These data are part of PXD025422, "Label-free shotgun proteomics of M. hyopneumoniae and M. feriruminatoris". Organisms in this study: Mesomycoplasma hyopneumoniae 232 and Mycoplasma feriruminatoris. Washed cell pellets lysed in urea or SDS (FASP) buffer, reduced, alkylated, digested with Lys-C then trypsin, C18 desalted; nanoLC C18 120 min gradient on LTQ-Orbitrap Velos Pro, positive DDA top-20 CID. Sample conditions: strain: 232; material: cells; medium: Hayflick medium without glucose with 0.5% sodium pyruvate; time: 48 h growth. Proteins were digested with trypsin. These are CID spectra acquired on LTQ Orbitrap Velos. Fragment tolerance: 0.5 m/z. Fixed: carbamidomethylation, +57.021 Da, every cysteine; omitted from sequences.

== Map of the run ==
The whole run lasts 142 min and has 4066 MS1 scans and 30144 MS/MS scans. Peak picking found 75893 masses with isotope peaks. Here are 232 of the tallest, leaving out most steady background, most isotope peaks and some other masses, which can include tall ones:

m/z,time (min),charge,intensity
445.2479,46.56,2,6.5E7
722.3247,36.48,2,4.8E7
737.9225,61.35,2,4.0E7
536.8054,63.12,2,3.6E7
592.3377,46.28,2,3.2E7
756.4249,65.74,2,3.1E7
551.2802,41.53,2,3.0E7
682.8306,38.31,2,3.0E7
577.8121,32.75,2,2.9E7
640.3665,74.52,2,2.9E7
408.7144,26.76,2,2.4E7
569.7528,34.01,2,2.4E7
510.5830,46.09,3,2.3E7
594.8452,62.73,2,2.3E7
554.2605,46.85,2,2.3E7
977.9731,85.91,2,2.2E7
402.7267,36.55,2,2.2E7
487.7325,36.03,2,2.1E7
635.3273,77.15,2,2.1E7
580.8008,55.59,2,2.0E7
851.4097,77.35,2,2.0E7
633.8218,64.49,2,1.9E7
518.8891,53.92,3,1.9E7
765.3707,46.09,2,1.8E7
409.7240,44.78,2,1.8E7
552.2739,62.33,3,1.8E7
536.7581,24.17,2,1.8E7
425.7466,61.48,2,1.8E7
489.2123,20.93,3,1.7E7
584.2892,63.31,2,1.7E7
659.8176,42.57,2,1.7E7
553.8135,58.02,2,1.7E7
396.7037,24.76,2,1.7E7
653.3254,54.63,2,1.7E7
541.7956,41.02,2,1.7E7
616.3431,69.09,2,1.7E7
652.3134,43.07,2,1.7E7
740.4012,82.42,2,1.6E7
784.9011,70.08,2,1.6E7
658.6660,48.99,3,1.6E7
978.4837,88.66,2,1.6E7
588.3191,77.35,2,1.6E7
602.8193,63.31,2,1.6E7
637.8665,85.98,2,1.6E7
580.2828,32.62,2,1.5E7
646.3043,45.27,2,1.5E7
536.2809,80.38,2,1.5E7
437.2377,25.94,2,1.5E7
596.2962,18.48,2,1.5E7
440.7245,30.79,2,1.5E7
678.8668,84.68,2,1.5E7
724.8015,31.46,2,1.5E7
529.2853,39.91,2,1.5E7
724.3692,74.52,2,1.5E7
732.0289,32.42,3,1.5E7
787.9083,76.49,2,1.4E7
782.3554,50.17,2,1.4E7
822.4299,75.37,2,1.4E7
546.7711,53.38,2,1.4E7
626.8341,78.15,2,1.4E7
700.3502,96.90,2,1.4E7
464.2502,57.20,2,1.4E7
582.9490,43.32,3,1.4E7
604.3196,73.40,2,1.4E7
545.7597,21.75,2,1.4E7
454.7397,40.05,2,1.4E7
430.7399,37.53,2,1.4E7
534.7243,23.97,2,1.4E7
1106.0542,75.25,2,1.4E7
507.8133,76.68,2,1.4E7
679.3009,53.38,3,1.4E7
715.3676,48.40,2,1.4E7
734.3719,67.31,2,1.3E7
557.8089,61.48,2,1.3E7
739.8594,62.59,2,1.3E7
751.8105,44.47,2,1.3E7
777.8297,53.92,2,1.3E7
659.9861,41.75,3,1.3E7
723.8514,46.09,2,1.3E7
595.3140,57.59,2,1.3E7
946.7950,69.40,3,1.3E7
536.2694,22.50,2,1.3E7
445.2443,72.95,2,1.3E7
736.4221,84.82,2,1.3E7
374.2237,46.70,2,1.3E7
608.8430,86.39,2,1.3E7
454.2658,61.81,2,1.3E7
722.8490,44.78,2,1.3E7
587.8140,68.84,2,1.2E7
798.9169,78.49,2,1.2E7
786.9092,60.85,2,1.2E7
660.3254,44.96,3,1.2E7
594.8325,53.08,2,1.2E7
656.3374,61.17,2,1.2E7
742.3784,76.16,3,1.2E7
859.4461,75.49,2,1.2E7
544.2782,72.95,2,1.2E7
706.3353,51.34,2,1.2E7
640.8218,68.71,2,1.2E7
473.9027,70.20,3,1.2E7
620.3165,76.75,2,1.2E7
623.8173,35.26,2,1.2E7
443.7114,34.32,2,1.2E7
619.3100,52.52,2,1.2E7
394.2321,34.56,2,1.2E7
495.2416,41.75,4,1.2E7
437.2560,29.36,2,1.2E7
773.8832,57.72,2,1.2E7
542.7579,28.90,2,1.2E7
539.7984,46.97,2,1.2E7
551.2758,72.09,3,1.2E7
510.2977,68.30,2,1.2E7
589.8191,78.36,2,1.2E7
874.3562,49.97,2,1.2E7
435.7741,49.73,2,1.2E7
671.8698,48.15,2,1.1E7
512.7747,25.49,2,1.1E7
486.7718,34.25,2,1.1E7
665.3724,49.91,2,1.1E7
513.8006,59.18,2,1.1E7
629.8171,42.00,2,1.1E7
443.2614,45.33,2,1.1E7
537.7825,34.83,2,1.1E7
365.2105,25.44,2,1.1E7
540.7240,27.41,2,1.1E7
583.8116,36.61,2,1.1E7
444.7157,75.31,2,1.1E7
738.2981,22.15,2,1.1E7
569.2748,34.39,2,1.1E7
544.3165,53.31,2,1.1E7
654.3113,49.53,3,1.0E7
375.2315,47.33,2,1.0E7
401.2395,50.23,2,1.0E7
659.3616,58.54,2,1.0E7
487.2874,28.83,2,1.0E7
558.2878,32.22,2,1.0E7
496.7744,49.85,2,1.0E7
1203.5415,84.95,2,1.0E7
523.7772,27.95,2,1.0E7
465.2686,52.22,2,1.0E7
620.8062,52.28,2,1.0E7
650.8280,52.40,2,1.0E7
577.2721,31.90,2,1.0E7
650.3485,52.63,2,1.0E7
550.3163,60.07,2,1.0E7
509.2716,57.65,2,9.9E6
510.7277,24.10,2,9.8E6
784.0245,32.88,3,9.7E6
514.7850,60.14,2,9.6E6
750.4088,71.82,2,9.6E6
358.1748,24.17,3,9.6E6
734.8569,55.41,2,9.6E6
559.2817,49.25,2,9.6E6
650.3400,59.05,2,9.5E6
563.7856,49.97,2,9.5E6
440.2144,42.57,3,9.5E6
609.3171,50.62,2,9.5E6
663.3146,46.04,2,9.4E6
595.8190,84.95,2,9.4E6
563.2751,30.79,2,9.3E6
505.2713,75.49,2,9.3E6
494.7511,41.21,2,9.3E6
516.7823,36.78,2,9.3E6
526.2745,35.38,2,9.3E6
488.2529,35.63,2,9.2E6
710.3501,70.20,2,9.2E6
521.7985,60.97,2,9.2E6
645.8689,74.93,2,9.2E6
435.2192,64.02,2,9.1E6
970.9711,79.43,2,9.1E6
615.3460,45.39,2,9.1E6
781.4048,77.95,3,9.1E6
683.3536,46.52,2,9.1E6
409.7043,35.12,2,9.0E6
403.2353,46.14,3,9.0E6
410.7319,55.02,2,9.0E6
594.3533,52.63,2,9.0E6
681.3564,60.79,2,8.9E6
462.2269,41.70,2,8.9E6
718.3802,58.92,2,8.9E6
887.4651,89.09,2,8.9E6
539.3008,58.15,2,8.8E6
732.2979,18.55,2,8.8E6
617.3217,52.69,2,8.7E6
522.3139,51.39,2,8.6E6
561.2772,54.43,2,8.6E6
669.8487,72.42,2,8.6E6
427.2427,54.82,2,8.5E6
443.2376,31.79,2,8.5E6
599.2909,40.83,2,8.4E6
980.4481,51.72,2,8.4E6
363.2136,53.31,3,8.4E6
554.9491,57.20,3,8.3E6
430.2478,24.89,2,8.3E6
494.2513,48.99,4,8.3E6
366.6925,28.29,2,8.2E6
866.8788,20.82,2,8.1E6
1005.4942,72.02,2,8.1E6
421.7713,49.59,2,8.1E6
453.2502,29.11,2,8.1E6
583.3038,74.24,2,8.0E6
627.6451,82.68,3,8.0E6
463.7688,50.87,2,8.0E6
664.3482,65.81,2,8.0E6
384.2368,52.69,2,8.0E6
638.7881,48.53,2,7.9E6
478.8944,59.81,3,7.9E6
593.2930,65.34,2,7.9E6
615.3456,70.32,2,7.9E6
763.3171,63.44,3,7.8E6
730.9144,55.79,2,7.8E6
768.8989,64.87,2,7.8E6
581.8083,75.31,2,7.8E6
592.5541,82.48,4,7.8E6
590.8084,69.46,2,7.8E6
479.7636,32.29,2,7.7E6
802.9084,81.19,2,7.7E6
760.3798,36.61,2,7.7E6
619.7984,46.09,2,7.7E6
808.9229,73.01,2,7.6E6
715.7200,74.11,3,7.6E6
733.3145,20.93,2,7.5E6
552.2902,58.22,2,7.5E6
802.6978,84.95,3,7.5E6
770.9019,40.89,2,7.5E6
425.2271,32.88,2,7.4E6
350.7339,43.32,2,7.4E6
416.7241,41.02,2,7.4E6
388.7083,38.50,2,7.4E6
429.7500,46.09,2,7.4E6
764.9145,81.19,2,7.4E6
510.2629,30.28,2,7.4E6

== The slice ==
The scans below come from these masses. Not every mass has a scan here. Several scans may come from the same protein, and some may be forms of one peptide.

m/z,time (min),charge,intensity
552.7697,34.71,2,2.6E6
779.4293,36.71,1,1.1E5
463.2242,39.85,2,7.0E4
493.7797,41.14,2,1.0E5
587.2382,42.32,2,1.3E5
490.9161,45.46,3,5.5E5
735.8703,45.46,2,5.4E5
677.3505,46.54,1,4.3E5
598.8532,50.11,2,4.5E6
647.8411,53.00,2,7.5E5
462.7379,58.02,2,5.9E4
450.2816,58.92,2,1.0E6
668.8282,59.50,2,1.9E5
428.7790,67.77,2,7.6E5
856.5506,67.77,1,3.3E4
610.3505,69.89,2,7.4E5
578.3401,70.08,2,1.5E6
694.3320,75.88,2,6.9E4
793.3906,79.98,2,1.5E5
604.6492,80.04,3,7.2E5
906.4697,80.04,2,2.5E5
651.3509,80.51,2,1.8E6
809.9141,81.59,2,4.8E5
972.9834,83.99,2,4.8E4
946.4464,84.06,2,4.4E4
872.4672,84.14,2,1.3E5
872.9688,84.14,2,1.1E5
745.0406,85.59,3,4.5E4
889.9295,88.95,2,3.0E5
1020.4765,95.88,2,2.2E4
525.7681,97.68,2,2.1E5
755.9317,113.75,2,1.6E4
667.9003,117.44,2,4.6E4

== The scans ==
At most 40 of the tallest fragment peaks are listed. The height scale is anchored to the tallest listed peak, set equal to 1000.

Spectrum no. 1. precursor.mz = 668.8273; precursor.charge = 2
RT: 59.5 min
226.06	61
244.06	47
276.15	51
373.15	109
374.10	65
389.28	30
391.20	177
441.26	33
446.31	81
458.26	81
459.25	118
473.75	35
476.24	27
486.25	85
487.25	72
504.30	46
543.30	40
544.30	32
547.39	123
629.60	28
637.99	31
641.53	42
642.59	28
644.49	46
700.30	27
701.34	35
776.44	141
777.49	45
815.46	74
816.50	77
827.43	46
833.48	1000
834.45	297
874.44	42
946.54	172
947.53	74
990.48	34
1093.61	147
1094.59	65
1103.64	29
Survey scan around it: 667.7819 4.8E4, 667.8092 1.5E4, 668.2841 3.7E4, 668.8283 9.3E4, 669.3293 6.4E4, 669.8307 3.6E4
Possible identities: {"QDFIGDNTGLTR": "99%"}
Source protein: Uncharacterized protein (mhp461, Q600J4, Mesomycoplasma hyopneumoniae)
Peak labels: y2 276.15 | y3 389.28 | y4 446.31 | y5 547.39 | y7 776.44 | y8 833.48 | y9 946.54 | y9^2+ 473.75 | y10 1093.61 | b2 244.06 | b3 391.20 | b4 504.30 | y8-H2O 815.46 | y8-NH3 816.50 | b2-H2O 226.06 | b3-H2O 373.15 | b4-H2O 486.25 | b5-H2O 543.30 | b8-NH3 874.44 | a4 476.24 | y7 M+1 777.49 | y8 M+1 834.45 | y9 M+1 947.53 | y10 M+1 1094.59

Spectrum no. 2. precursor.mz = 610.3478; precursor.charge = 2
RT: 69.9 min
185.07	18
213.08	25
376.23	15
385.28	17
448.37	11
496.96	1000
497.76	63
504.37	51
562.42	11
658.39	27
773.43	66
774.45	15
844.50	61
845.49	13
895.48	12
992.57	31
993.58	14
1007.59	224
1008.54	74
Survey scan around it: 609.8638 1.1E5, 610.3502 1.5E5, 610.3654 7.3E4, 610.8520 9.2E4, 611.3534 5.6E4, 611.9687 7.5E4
Possible identities: {"IVYADGEVLLK": "90%"}
Source protein: ribose-phosphate diphosphokinase (prsA, Q5ZZN2, Mesomycoplasma hyopneumoniae)
Peak labels: y6 658.39 | y7 773.43 | y8 844.50 | y9 1007.59 | y9^2+ 504.37 | b2 213.08 | b3 376.23 | y7 M+1 774.45 | y8 M+1 845.49 | y9 M+1 1008.54

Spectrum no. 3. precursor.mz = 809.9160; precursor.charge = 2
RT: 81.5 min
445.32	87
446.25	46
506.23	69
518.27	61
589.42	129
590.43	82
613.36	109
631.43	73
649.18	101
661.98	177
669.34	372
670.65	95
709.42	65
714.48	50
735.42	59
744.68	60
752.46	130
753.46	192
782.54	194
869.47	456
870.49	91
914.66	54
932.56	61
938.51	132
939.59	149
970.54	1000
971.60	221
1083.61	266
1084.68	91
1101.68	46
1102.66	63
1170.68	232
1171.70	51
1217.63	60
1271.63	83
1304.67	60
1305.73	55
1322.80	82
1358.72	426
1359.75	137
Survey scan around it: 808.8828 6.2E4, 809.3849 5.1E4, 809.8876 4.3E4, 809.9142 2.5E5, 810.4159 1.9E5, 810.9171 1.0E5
Possible identities: {"IFSTSITSIYEETK": "99%"}
Source protein: ribose-phosphate diphosphokinase (prsA, Q5ZZN2, Mesomycoplasma hyopneumoniae)
Peak labels: y4 506.23 | y5 669.34 | y6 782.54 | y7 869.47 | y8 970.54 | y9 1083.61 | y10 1170.68 | y11 1271.63 | y12 1358.72 | y13^2+ 753.46 | b5-H2O 518.27 | b6-H2O 631.43 | b9-H2O 932.56 | y7 M+1 870.49 | y8 M+1 971.60 | y9 M+1 1084.68 | y10 M+1 1171.70 | y12 M+1 1359.75

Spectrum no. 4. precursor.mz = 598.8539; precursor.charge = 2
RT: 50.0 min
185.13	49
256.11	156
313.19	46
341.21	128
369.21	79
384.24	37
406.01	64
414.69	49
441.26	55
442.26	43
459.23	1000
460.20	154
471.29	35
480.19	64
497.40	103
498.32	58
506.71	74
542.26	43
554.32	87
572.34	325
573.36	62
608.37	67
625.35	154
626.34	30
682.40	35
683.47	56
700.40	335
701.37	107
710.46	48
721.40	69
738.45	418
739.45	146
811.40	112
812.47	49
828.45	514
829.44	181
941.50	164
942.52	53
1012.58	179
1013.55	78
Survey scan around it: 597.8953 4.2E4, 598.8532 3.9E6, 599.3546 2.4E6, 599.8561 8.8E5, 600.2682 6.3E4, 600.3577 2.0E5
Possible identities: not identified

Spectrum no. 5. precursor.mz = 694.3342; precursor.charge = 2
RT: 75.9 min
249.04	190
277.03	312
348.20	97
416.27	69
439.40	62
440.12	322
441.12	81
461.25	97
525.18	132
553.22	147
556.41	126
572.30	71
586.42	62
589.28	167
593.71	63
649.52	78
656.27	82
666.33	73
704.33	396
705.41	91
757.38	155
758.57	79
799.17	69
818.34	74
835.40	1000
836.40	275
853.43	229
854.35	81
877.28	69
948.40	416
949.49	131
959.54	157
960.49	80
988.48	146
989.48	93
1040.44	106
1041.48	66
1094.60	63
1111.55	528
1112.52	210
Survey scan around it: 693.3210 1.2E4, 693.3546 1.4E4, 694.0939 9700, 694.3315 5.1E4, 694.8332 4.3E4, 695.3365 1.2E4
Possible identities: {"FEYLMDQLNSK": "99%"}
Source protein: Uncharacterized protein (mhp461, Q600J4, Mesomycoplasma hyopneumoniae)
Peak labels: y3 348.20 | y4 461.25 | y5 589.28 | y6 704.33 | y7 835.40 | y8 948.40 | y9 1111.55 | y9^2+ 556.41 | b2 277.03 | b3 440.12 | b4 553.22 | b6 799.17 | b8 1040.44 | y5-NH3 572.30 | y7-NH3 818.34 | y9-NH3 1094.60 | b5-H2O 666.33 | a2 249.04 | a4 525.18 | a5 656.27 | b3 M+1 441.12 | y6 M+1 705.41 | y7 M+1 836.40 | y8 M+1 949.49 | b8 M+1 1041.48 | y9 M+1 1112.52

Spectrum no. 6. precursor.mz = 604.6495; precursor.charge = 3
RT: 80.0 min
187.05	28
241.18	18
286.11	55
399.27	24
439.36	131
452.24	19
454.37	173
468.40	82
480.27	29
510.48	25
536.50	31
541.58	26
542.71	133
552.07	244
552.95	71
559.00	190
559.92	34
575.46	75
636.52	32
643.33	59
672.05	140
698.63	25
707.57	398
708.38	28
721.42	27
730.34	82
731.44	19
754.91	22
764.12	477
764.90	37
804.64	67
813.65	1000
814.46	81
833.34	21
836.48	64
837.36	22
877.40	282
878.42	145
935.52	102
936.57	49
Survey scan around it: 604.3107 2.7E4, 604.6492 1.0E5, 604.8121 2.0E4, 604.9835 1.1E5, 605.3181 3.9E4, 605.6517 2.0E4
Possible identities: {"SVVLAATHGVFSYGFEK": "99%"}
Source protein: ribose-phosphate diphosphokinase (prsA, Q5ZZN2, Mesomycoplasma hyopneumoniae)
Peak labels: y4 480.27 | y5 643.33 | y6 730.34 | y7 877.40 | y7^2+ 439.36 | y11^2+ 636.52 | y12^2+ 672.05 | y13^2+ 707.57 | y14^2+ 764.12 | y15^2+ 813.65 | y15^3+ 542.71 | b2 187.05 | b3 286.11 | b4 399.27 | b9 836.48 | b10 935.52 | b10^2+ 468.40 | b16^2+ 833.34 | y14-H2O^2+ 754.91 | b5-H2O 452.24 | y6 M+1 731.44 | b9 M+1 837.36 | y7 M+1 878.42 | b10 M+1 936.57

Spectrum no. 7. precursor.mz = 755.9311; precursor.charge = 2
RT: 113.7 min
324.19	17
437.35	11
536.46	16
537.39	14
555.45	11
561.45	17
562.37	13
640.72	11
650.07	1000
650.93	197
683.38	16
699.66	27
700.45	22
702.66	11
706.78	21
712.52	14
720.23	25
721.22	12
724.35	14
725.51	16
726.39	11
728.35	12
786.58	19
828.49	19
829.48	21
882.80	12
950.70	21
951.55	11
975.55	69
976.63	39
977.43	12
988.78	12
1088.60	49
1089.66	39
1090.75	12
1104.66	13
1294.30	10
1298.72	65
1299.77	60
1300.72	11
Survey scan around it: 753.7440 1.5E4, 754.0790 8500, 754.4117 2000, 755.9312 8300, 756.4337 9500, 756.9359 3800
Possible identities: {"IVPILFEYEFLK": "99%"}
Source protein: Uncharacterized protein (mhp461, Q600J4, Mesomycoplasma hyopneumoniae)
Peak labels: y8 1088.60 | y10 1298.72 | y10^2+ 650.07 | y11^2+ 699.66 | b9 1104.66 | y8 M+1 1089.66 | y10 M+1 1299.77

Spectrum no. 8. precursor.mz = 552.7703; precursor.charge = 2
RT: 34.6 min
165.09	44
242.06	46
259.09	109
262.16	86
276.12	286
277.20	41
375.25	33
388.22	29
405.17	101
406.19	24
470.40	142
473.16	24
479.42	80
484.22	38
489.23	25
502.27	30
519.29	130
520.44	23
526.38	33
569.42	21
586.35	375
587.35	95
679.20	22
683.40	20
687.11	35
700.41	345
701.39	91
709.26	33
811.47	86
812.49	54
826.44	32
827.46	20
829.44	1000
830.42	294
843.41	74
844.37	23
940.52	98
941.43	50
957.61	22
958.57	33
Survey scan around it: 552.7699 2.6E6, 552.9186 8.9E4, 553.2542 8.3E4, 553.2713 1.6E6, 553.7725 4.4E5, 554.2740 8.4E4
Possible identities: {"FQENPNIDK": "99%"}
Source protein: ribose-phosphate diphosphokinase (prsA, Q5ZZN2, Mesomycoplasma hyopneumoniae)
Peak labels: y2 262.16 | y3 375.25 | y4 489.23 | y5 586.35 | y6 700.41 | y7 829.44 | y8 957.61 | y8^2+ 479.42 | b2 276.12 | b3 405.17 | b4 519.29 | b7 843.41 | b8 958.57 | y6-NH3 683.40 | y7-H2O 811.47 | y8-H2O^2+ 470.40 | b2-NH3 259.09 | b3-NH3 388.22 | b4-NH3 502.27 | b7-NH3 826.44 | b8-H2O or y8-NH3 940.52 | b3 M+1 406.19 | b4 M+1 520.44 | y5 M+1 587.35 | y6 M+1 701.39 | b7-NH3 M+1 827.46 | y7 M+1 830.42 | b7 M+1 844.37

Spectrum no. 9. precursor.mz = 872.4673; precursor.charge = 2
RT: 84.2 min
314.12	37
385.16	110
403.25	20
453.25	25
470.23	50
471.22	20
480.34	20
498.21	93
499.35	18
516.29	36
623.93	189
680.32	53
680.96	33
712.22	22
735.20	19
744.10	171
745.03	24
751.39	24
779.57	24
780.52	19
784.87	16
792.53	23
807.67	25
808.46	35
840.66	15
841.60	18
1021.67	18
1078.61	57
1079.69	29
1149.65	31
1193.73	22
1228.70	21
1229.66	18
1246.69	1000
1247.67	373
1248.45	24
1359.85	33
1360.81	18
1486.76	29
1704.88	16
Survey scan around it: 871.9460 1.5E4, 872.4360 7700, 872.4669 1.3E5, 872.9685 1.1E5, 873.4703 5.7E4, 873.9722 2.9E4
Possible identities: {"AIAEIPAGNDYIILDR": "99%"}
Source protein: Uncharacterized protein (mhp461, Q600J4, Mesomycoplasma hyopneumoniae)
Peak labels: y3 403.25 | y4 516.29 | y6 792.53 | y9 1078.61 | y10 1149.65 | y11 1246.69 | y11^2+ 623.93 | y12 1359.85 | y12^2+ 680.32 | b4 385.16 | b5 498.21 | b5-H2O 480.34 | a5 470.23 | y9 M+1 1079.69 | y11 M+1 1247.67 | y12 M+1 1360.81

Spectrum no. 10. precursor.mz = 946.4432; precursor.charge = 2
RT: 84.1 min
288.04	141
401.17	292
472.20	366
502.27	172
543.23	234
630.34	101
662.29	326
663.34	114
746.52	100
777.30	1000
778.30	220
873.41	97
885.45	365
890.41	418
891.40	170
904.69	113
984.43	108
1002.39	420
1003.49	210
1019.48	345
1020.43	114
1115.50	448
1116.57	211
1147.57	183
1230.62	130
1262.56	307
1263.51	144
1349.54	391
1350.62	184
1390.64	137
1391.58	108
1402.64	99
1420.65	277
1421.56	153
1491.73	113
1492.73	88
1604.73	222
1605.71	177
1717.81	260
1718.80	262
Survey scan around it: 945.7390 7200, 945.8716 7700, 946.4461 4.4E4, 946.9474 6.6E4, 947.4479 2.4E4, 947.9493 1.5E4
Possible identities: unidentified

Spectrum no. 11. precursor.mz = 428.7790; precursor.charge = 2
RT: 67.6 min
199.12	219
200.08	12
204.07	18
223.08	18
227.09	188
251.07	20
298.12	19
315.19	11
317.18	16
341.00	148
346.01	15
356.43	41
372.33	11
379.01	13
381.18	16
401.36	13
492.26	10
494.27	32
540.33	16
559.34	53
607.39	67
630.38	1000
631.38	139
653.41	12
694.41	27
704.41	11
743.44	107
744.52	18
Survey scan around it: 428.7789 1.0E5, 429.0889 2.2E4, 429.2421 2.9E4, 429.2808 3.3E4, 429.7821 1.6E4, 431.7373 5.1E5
Possible identities: {"ILAEILGK": "99%"}
Source protein: ribose-phosphate diphosphokinase (prsA, Q5ZZN2, Mesomycoplasma hyopneumoniae)
Peak labels: y2 204.07 | y3 317.18 | y5 559.34 | y6 630.38 | y7 743.44 | b2 227.09 | b5 540.33 | b6 653.41 | a2 199.12 | y6 M+1 631.38 | y7 M+1 744.52

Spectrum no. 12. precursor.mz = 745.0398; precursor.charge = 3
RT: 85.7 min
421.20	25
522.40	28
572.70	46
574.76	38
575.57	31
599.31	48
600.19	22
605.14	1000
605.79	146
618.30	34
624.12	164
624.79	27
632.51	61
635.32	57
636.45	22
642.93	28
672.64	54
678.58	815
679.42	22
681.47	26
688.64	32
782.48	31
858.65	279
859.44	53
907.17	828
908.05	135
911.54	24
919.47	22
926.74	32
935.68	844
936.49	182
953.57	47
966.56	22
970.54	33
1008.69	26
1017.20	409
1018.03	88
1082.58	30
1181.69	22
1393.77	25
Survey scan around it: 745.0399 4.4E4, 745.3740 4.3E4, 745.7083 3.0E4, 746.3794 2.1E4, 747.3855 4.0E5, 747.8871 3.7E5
Possible identities: {"SLYGPPQNLDNDHFIAYLR": "99%"}
Source protein: Uncharacterized protein (mhp461, Q600J4, Mesomycoplasma hyopneumoniae)
Peak labels: y4 522.40 | y5 635.32 | y6 782.48 | y7 919.47 | y9^2+ 574.76 | y10^2+ 632.51 | y14^2+ 858.65 | y15^2+ 907.17 | y15^3+ 605.14 | y16^2+ 935.68 | y17^2+ 1017.20 | y17^3+ 678.58 | b4 421.20 | b9 970.54 | b9-NH3 953.57 | y16^3+ or y10-NH3^2+ 624.12 | y5 M+1 636.45

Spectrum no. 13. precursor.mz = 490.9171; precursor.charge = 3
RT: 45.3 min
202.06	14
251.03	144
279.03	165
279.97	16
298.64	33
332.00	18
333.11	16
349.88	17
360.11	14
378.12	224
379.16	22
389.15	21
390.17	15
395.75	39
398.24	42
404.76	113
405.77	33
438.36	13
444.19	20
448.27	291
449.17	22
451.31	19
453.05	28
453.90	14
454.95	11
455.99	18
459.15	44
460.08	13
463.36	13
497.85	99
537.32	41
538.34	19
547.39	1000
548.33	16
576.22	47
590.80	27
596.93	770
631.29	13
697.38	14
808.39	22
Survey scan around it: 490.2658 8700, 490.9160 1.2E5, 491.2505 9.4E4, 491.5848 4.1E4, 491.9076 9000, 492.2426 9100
Possible identities: {"DYVVVSPDHGGAVR": "99%"}
Source protein: ribose-phosphate diphosphokinase (prsA, Q5ZZN2, Mesomycoplasma hyopneumoniae)
Peak labels: y6^2+ 298.64 | y8 808.39 | y8^2+ 404.76 | y9^2+ 448.27 | y11^2+ 547.39 | y12^2+ 596.93 | y12^3+ 398.24 | b2 279.03 | b3 378.12 | b5 576.22 | y8-H2O^2+ 395.75 | a2 251.03 | y10^2+ or b9-H2O^2+ 497.85 | b3 M+1 379.16

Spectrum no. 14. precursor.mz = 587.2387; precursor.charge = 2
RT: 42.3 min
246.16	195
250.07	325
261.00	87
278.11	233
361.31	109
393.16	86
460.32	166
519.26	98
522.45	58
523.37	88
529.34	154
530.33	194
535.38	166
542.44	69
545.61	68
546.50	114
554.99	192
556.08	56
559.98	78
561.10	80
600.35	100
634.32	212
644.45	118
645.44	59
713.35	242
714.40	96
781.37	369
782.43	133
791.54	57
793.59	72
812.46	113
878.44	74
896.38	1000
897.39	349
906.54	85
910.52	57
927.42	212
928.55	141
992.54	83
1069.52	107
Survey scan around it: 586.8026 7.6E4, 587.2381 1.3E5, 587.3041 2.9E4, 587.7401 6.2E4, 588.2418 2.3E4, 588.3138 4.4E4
Possible identities: {"NYDFDDQEK": "99%"}
Source protein: Uncharacterized protein (mhp461, Q600J4, Mesomycoplasma hyopneumoniae)
Peak labels: y4 519.26 | y5 634.32 | y6 781.37 | y7 896.38 | y8^2+ 530.33 | b2 278.11 | b3 393.16 | y7-H2O 878.44 | b2-NH3 261.00 | a2 250.07 | y6 M+1 782.43 | y7 M+1 897.39

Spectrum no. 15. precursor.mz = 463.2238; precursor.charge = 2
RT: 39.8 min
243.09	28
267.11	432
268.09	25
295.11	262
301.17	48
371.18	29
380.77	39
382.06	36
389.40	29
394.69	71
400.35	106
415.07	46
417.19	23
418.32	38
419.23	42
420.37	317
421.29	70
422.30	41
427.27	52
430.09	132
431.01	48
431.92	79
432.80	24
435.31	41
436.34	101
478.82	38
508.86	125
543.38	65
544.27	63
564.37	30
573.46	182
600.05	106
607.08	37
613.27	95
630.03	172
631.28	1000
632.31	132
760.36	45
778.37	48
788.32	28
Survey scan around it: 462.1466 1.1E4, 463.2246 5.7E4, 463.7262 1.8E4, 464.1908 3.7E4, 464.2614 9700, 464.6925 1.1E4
Possible identities: {"FFSENPGK": "99%"}
Source protein: Uncharacterized protein (mhp461, Q600J4, Mesomycoplasma hyopneumoniae)
Peak labels: y3 301.17 | y6 631.28 | y7 778.37 | b2 295.11 | y6-H2O 613.27 | y7-H2O 760.36 | a2 267.11 | y6 M+1 632.31

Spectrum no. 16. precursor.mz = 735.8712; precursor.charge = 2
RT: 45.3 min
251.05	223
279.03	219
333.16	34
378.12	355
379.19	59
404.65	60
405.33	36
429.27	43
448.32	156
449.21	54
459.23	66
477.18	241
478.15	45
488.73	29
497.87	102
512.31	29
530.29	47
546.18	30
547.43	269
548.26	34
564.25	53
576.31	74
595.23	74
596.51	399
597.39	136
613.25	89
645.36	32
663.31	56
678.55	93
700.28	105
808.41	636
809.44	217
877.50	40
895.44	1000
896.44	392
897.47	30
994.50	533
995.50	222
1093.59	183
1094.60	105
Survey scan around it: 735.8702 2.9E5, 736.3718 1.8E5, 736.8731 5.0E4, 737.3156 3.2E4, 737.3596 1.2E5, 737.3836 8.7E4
The same neutral mass as scan 13, at another charge and at about the same time. Recurring here: scan 13's b2, b3, b5, y8, y8^2+, y9^2+ and y11^2+.
Possible identities: {"DYVVVSPDHGGAVR": "99%"}
Source protein: ribose-phosphate diphosphokinase (prsA, Q5ZZN2, Mesomycoplasma hyopneumoniae)
Peak labels: y6 596.51 | y8 808.41 | y8^2+ 404.65 | y9 895.44 | y9^2+ 448.32 | y10 994.50 | y10^2+ 497.87 | y11 1093.59 | y11^2+ 547.43 | y13^2+ 678.55 | b2 279.03 | b3 378.12 | b4 477.18 | b5 576.31 | b6 663.31 | y9-H2O 877.50 | y10-H2O^2+ 488.73 | b6-H2O 645.36 | a2 251.05 | b3 M+1 379.19 | b4 M+1 478.15 | y6 M+1 597.39 | y8 M+1 809.44 | y9 M+1 896.44 | y10 M+1 995.50 | y11 M+1 1094.60

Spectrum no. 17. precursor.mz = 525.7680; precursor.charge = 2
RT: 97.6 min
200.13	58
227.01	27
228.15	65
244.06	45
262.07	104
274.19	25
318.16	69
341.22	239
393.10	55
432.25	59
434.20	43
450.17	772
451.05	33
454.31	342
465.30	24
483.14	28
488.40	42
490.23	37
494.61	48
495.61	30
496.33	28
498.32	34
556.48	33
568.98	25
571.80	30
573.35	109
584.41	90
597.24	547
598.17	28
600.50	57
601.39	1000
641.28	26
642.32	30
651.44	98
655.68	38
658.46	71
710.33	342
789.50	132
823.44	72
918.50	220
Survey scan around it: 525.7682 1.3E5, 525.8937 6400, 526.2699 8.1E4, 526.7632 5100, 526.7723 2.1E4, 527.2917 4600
Possible identities: {"NIILFGMEN": "99%"}
Source protein: ribose-phosphate diphosphokinase (prsA, Q5ZZN2, Mesomycoplasma hyopneumoniae)
Peak labels: y2 262.07 | y3 393.10 | y4 450.17 | y5 597.24 | y6 710.33 | y7 823.44 | b2 228.15 | b3 341.22 | b4 454.31 | b5 601.39 | b6 658.46 | b7 789.50 | b8 918.50 | y2-H2O 244.06 | y4-H2O 432.25 | b5-NH3 584.41 | b6-NH3 641.28 | a2 200.13 | a5 573.35 | y4 M+1 451.05 | y5 M+1 598.17

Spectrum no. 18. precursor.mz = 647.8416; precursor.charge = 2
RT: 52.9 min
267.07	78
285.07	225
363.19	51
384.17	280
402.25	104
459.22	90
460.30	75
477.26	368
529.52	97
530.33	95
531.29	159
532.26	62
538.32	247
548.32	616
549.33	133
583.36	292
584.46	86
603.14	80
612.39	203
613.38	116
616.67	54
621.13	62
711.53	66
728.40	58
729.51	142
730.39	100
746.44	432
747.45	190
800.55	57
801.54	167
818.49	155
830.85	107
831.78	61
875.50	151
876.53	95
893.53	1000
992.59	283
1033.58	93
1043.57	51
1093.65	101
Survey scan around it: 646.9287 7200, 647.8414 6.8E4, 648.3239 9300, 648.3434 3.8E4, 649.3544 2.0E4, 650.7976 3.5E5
Possible identities: {"NSTVFVVANTSR": "99%"}
Source protein: ribose-phosphate diphosphokinase (prsA, Q5ZZN2, Mesomycoplasma hyopneumoniae)
Peak labels: y3 363.19 | y4 477.26 | y5 548.32 | y7 746.44 | y8 893.53 | y9 992.59 | y10 1093.65 | b4 402.25 | b5 549.33 | b7 747.45 | b8 818.49 | b10 1033.58 | y4-H2O 459.22 | y7-H2O 728.40 | y8-H2O 875.50 | y10-H2O^2+ 538.32 | b3-H2O 285.07 | b4-H2O 384.17 | b8-H2O 800.55 | b8-NH3 801.54 | b5-H2O or y5-NH3 531.29 | b7-H2O or y7-NH3 729.51

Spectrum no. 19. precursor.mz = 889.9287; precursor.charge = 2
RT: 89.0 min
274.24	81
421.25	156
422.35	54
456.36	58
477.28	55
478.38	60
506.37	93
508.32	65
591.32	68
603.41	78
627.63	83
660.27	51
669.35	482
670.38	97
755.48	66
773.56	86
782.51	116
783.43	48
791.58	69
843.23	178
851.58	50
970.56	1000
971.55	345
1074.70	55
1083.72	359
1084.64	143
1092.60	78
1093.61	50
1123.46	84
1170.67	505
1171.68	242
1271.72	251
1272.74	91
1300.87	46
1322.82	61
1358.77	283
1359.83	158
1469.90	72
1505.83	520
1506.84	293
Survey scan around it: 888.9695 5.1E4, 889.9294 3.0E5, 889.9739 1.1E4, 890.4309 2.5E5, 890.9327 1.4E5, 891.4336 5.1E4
Against scan 3, this peptide measures about 160.03 Da heavier. Recurring here: that scan's y4, y5, y6, y8, y9, y10, y11 and y12.
Possible identities: {"CIFSTSITSIYEETK": "99%"}
Source protein: ribose-phosphate diphosphokinase (prsA, Q5ZZN2, Mesomycoplasma hyopneumoniae)
Peak labels: y4 506.37 | y5 669.35 | y6 782.51 | y8 970.56 | y9 1083.72 | y10 1170.67 | y11 1271.72 | y12 1358.77 | y13 1505.83 | b2 274.24 | b3 421.25 | b4 508.32 | y7-H2O 851.58 | y11-H2O^2+ 627.63 | b5-H2O 591.32 | b7-H2O 791.58 | b10-H2O 1092.60 | b3 M+1 422.35 | y5 M+1 670.38 | y6 M+1 783.43 | y8 M+1 971.55 | y9 M+1 1084.64 | y10 M+1 1171.68 | y11 M+1 1272.74 | y12 M+1 1359.83 | y13 M+1 1506.84

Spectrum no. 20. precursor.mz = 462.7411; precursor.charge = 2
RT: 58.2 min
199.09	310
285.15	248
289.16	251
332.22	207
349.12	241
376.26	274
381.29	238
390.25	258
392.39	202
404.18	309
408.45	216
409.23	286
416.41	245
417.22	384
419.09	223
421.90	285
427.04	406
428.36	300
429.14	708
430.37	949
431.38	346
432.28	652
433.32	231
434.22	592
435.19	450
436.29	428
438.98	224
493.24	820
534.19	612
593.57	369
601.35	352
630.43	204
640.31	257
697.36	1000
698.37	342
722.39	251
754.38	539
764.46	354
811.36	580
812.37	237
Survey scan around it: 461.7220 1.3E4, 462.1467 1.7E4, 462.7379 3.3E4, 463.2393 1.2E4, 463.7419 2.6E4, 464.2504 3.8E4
Possible identities: {"IGGGFGFNR": "90%"}
Source protein: Uncharacterized protein (mhp461, Q600J4, Mesomycoplasma hyopneumoniae)
Peak labels: y2 289.16 | y3 436.29 | y4 493.24 | y5 640.31 | y6 697.36 | y6^2+ 349.12 | y7 754.38 | y8 811.36 | b4 285.15 | b5 432.28 | a8 722.39 | b5 M+1 433.32 | y6 M+1 698.37 | y8 M+1 812.37

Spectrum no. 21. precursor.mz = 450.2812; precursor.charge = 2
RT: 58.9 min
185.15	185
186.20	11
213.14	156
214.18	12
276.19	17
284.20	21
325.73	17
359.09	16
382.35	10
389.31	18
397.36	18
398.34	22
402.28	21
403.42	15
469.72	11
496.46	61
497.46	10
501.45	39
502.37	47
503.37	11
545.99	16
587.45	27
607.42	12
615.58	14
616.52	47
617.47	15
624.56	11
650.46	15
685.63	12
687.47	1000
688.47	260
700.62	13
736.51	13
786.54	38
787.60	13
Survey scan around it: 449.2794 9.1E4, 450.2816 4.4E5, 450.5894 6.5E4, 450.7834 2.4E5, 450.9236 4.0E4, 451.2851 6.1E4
Possible identities: {"LVANLLEK": "99%"}
Source protein: ribose-phosphate diphosphokinase (prsA, Q5ZZN2, Mesomycoplasma hyopneumoniae)
Peak labels: y4 502.37 | y5 616.52 | y6 687.47 | y7 786.54 | b2 213.14 | b3 284.20 | b4 398.34 | a2 185.15 | y4 M+1 503.37 | y5 M+1 617.47 | y6 M+1 688.47 | y7 M+1 787.60

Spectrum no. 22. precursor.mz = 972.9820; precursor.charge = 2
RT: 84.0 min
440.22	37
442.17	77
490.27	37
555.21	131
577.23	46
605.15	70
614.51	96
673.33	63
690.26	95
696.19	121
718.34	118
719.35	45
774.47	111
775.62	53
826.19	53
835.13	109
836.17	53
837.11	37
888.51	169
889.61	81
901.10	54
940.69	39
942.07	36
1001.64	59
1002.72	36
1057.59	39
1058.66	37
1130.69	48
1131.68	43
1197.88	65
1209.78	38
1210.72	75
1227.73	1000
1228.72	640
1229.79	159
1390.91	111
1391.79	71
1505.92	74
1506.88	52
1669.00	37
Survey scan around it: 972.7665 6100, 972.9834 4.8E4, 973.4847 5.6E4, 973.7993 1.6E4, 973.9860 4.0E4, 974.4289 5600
Possible identities: {"YIYDYPELNGNIETLK": "99%"}
Source protein: Uncharacterized protein (mhp461, Q600J4, Mesomycoplasma hyopneumoniae)
Peak labels: y4 490.27 | y7 774.47 | y8 888.51 | y9 1001.64 | y10 1130.69 | y11 1227.73 | y11^2+ 614.51 | y12 1390.91 | y12^2+ 696.19 | y13 1505.92 | y14^2+ 835.13 | b3 440.22 | b4 555.21 | b5 718.34 | b8 1057.59 | y11-H2O 1209.78 | a5 690.26 | b5 M+1 719.35 | y7 M+1 775.62 | y8 M+1 889.61 | y9 M+1 1002.72 | y10 M+1 1131.68 | y11 M+1 1228.72 | y12 M+1 1391.79 | y13 M+1 1506.88

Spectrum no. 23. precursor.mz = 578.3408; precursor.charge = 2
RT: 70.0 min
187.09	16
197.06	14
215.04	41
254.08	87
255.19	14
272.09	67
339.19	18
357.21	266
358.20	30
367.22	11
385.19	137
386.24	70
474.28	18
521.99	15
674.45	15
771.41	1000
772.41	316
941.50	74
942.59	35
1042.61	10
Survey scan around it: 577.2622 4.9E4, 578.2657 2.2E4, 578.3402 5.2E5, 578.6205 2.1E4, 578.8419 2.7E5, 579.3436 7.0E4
Possible identities: {"ITGIPLSGIER": "99%"}
Source protein: ribose-phosphate diphosphokinase (prsA, Q5ZZN2, Mesomycoplasma hyopneumoniae)
Peak labels: y4 474.28 | y7 771.41 | y9 941.50 | y10 1042.61 | b2 215.04 | b3 272.09 | b4 385.19 | b2-H2O 197.06 | b3-H2O 254.08 | b4-H2O 367.22 | a2 187.09 | a4 357.21 | y7 M+1 772.41 | y9 M+1 942.59

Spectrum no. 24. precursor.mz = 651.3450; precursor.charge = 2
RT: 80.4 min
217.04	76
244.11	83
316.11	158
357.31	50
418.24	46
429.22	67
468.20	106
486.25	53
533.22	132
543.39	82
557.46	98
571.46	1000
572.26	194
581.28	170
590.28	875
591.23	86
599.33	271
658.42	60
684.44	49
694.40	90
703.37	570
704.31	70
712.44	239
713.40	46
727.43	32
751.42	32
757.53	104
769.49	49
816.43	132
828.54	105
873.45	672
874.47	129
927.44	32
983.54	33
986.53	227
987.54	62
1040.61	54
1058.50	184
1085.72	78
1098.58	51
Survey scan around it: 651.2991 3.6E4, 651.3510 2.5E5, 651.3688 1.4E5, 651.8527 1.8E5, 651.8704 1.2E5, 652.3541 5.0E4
Possible identities: {"SEVLGLIGDVDGK": "90%"}
Source protein: ribose-phosphate diphosphokinase (prsA, Q5ZZN2, Mesomycoplasma hyopneumoniae)
Peak labels: y4 418.24 | y5 533.22 | y6 590.28 | y7 703.37 | y8 816.43 | y9 873.45 | y10 986.53 | y11 1085.72 | y11^2+ 543.39 | b2 217.04 | b3 316.11 | b4 429.22 | b5 486.25 | b6 599.33 | b7 712.44 | b8 769.49 | b10 983.54 | b11 1098.58 | b5-H2O 468.20 | b6-H2O 581.28 | b7-H2O 694.40 | b8-H2O 751.42 | a7 684.44 | y6 M+1 591.23 | y7 M+1 704.31 | b7 M+1 713.40 | y9 M+1 874.47 | y10 M+1 987.54

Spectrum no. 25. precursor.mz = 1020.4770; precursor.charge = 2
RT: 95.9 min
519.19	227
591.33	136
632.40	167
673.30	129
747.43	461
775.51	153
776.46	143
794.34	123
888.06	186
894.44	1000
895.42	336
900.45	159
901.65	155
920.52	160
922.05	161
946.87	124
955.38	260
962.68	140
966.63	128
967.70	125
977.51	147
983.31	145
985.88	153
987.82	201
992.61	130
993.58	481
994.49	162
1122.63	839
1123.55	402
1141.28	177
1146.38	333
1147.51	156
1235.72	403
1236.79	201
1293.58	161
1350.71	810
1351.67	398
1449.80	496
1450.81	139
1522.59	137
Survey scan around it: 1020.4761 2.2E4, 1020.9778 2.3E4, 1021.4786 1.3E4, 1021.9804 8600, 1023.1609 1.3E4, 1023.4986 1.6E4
Possible identities: {"AEFNEVDLEVFDIDQEK": "99%"}
Source protein: Uncharacterized protein (mhp461, Q600J4, Mesomycoplasma hyopneumoniae)
Peak labels: y4 519.19 | y5 632.40 | y6 747.43 | y7 894.44 | y8 993.58 | y9 1122.63 | y10 1235.72 | y11 1350.71 | y12 1449.80 | y15^2+ 920.52 | b5 591.33 | b11 1293.58 | b6-NH3 673.30 | b8-H2O 900.45 | y7 M+1 895.42 | y8 M+1 994.49 | y9 M+1 1123.55 | y10 M+1 1236.79 | y11 M+1 1351.67 | y12 M+1 1450.81

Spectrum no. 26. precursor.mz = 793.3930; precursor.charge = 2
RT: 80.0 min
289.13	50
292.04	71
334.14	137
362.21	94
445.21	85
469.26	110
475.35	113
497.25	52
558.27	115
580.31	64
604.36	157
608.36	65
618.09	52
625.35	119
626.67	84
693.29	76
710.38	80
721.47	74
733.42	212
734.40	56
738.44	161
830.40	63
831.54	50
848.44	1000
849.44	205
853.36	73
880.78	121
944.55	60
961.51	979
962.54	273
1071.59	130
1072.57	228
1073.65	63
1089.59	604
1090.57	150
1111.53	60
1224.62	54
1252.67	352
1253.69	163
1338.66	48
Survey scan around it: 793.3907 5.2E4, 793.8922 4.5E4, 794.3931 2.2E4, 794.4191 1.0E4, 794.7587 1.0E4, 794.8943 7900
Possible identities: {"YGLYQIDEELNTK": "99%"}
Source protein: Uncharacterized protein (mhp461, Q600J4, Mesomycoplasma hyopneumoniae)
Peak labels: y3 362.21 | y4 475.35 | y5 604.36 | y6 733.42 | y7 848.44 | y8 961.51 | y9 1089.59 | y10 1252.67 | b3 334.14 | b4 497.25 | b5 625.35 | b6 738.44 | b7 853.36 | b9 1111.53 | b10 1224.62 | b11 1338.66 | y7-H2O 830.40 | y8-NH3 944.55 | y9-H2O 1071.59 | y9-NH3 1072.57 | b5-NH3 608.36 | b6-NH3 721.47 | a4 469.26 | a6 710.38 | y6 M+1 734.40 | y7 M+1 849.44 | y8 M+1 962.54 | y9-NH3 M+1 1073.65 | y9 M+1 1090.57 | y10 M+1 1253.69

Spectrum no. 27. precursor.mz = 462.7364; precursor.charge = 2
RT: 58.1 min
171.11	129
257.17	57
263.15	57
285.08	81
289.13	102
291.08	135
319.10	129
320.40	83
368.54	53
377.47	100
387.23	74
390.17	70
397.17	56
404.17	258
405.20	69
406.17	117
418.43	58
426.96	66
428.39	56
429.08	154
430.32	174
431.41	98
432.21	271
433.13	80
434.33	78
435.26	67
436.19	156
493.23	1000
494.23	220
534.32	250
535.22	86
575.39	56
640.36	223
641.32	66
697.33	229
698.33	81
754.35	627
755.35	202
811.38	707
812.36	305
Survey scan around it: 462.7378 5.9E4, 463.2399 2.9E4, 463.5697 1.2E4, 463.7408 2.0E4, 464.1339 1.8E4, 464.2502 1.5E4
The same precursor as scan 20 and at about the same time. Recurring here: that scan's b5, y2, y3, y4, y5, y6, y7 and y8.
Possible identities: {"IGGGFGFNR": "99%"}
Source protein: Uncharacterized protein (mhp461, Q600J4, Mesomycoplasma hyopneumoniae)
Peak labels: y2 289.13 | y3 436.19 | y4 493.23 | y5 640.36 | y6 697.33 | y7 754.35 | y8 811.38 | y8^2+ 406.17 | b2 171.11 | b4 285.08 | b5 432.21 | a4 257.17 | a5 404.17 | b5 M+1 433.13 | y4 M+1 494.23 | y5 M+1 641.32 | y6 M+1 698.33 | y7 M+1 755.35 | y8 M+1 812.36

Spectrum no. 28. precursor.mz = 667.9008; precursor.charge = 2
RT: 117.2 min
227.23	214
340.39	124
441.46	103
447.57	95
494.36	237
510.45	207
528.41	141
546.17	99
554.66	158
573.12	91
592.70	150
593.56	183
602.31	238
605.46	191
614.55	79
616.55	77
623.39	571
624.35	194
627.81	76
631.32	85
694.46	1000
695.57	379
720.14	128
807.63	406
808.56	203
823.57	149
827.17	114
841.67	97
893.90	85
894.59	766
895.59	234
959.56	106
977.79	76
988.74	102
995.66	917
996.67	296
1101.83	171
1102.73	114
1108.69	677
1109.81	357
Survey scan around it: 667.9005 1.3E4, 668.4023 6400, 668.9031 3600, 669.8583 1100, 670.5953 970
Possible identities: {"LLITSLAEFLSK": "99%"}
Source protein: ribose-phosphate diphosphokinase (prsA, Q5ZZN2, Mesomycoplasma hyopneumoniae)
Peak labels: y4 494.36 | y5 623.39 | y6 694.46 | y7 807.63 | y8 894.59 | y9 995.66 | y10 1108.69 | b2 227.23 | b3 340.39 | b4 441.46 | b5 528.41 | b8 841.67 | b9 988.74 | b10 1101.83 | y5-H2O 605.46 | y9-H2O 977.79 | b5-H2O 510.45 | b8-H2O 823.57 | y5 M+1 624.35 | y6 M+1 695.57 | y7 M+1 808.56 | y8 M+1 895.59 | y9 M+1 996.67 | b10 M+1 1102.73 | y10 M+1 1109.81

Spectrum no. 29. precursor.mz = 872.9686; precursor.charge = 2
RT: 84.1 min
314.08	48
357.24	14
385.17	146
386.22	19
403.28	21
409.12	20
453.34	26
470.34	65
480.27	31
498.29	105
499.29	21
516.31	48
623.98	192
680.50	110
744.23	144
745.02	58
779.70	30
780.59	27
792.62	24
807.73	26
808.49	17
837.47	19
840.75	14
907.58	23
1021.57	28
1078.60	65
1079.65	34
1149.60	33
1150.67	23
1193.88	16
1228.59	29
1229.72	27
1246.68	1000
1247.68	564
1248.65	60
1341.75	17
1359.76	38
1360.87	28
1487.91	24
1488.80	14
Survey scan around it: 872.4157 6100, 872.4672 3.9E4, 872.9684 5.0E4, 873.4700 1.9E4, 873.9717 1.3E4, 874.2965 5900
Possible identities: {"AIAEIPAGNDYIILDR with an M+1 precursor": "99%"}
Source protein: Uncharacterized protein (mhp461, Q600J4, Mesomycoplasma hyopneumoniae)
Peak labels: y3 403.28 | y4 516.31 | y6 792.62 | y7 907.58 | y8 1021.57 | y9 1078.60 | y10 1149.60 | y11 1246.68 | y11^2+ 623.98 | y12 1359.76 | y12^2+ 680.50 | b4 385.17 | b5 498.29 | b9 837.47 | b12 1228.59 | b5-H2O 480.27 | a4 357.24 | a5 470.34 | y9 M+1 1079.65 | y10 M+1 1150.67 | y11 M+1 1247.68 | y12 M+1 1360.87

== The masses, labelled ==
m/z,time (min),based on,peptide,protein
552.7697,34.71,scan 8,FQENPNIDK,prsA
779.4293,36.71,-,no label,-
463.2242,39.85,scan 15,FFSENPGK,mhp461
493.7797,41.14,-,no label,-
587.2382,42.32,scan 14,NYDFDDQEK,mhp461
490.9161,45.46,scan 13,DYVVVSPDHGGAVR,prsA
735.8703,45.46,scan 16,DYVVVSPDHGGAVR,prsA
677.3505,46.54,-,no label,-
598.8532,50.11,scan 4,no label,-
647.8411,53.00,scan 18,NSTVFVVANTSR,prsA
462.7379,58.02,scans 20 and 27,IGGGFGFNR,mhp461
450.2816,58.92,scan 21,LVANLLEK,prsA
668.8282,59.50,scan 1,QDFIGDNTGLTR,mhp461
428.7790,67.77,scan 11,ILAEILGK,prsA
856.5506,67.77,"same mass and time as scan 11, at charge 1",ILAEILGK,prsA
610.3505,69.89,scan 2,IVYADGEVLLK,prsA
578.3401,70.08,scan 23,ITGIPLSGIER,prsA
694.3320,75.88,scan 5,FEYLMDQLNSK,mhp461
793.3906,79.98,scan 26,YGLYQIDEELNTK,mhp461
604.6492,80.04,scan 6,SVVLAATHGVFSYGFEK,prsA
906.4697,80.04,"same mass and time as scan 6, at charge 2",SVVLAATHGVFSYGFEK,prsA
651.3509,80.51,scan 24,SEVLGLIGDVDGK,prsA
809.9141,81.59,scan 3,IFSTSITSIYEETK,prsA
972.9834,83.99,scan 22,YIYDYPELNGNIETLK,mhp461
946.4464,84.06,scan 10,no label,-
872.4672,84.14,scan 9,AIAEIPAGNDYIILDR,mhp461
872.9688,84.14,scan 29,AIAEIPAGNDYIILDR with an M+1 precursor,mhp461
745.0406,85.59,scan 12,SLYGPPQNLDNDHFIAYLR,mhp461
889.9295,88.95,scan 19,CIFSTSITSIYEETK,prsA
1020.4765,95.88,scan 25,AEFNEVDLEVFDIDQEK,mhp461
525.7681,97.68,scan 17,NIILFGMEN,prsA
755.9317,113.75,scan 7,IVPILFEYEFLK,mhp461
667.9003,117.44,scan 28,LLITSLAEFLSK,prsA

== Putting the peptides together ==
- Scans 1, 5, 7, 9, 12, 14, 15, 20, 22, 25, 26, 27 and 29: 11 peptides of Uncharacterized protein (mhp461, Q600J4, Mesomycoplasma hyopneumoniae). These scans cover residues 78-85, 88-99, 125-135, 161-176, 352-360, 380-396, 450-468, 600-608, 633-645, 656-671 and 682-693 of its 693 residues.
- Scans 2, 3, 6, 8, 11, 13, 16, 17, 18, 19, 21, 23, 24 and 28: 13 peptides of ribose-phosphate diphosphokinase (prsA, Q5ZZN2, Mesomycoplasma hyopneumoniae). These scans cover residues 8-16, 27-48, 55-66, 116-123, 166-179, 182-189, 206-218, 247-272, 291-302 and 307-321 of its 330 residues.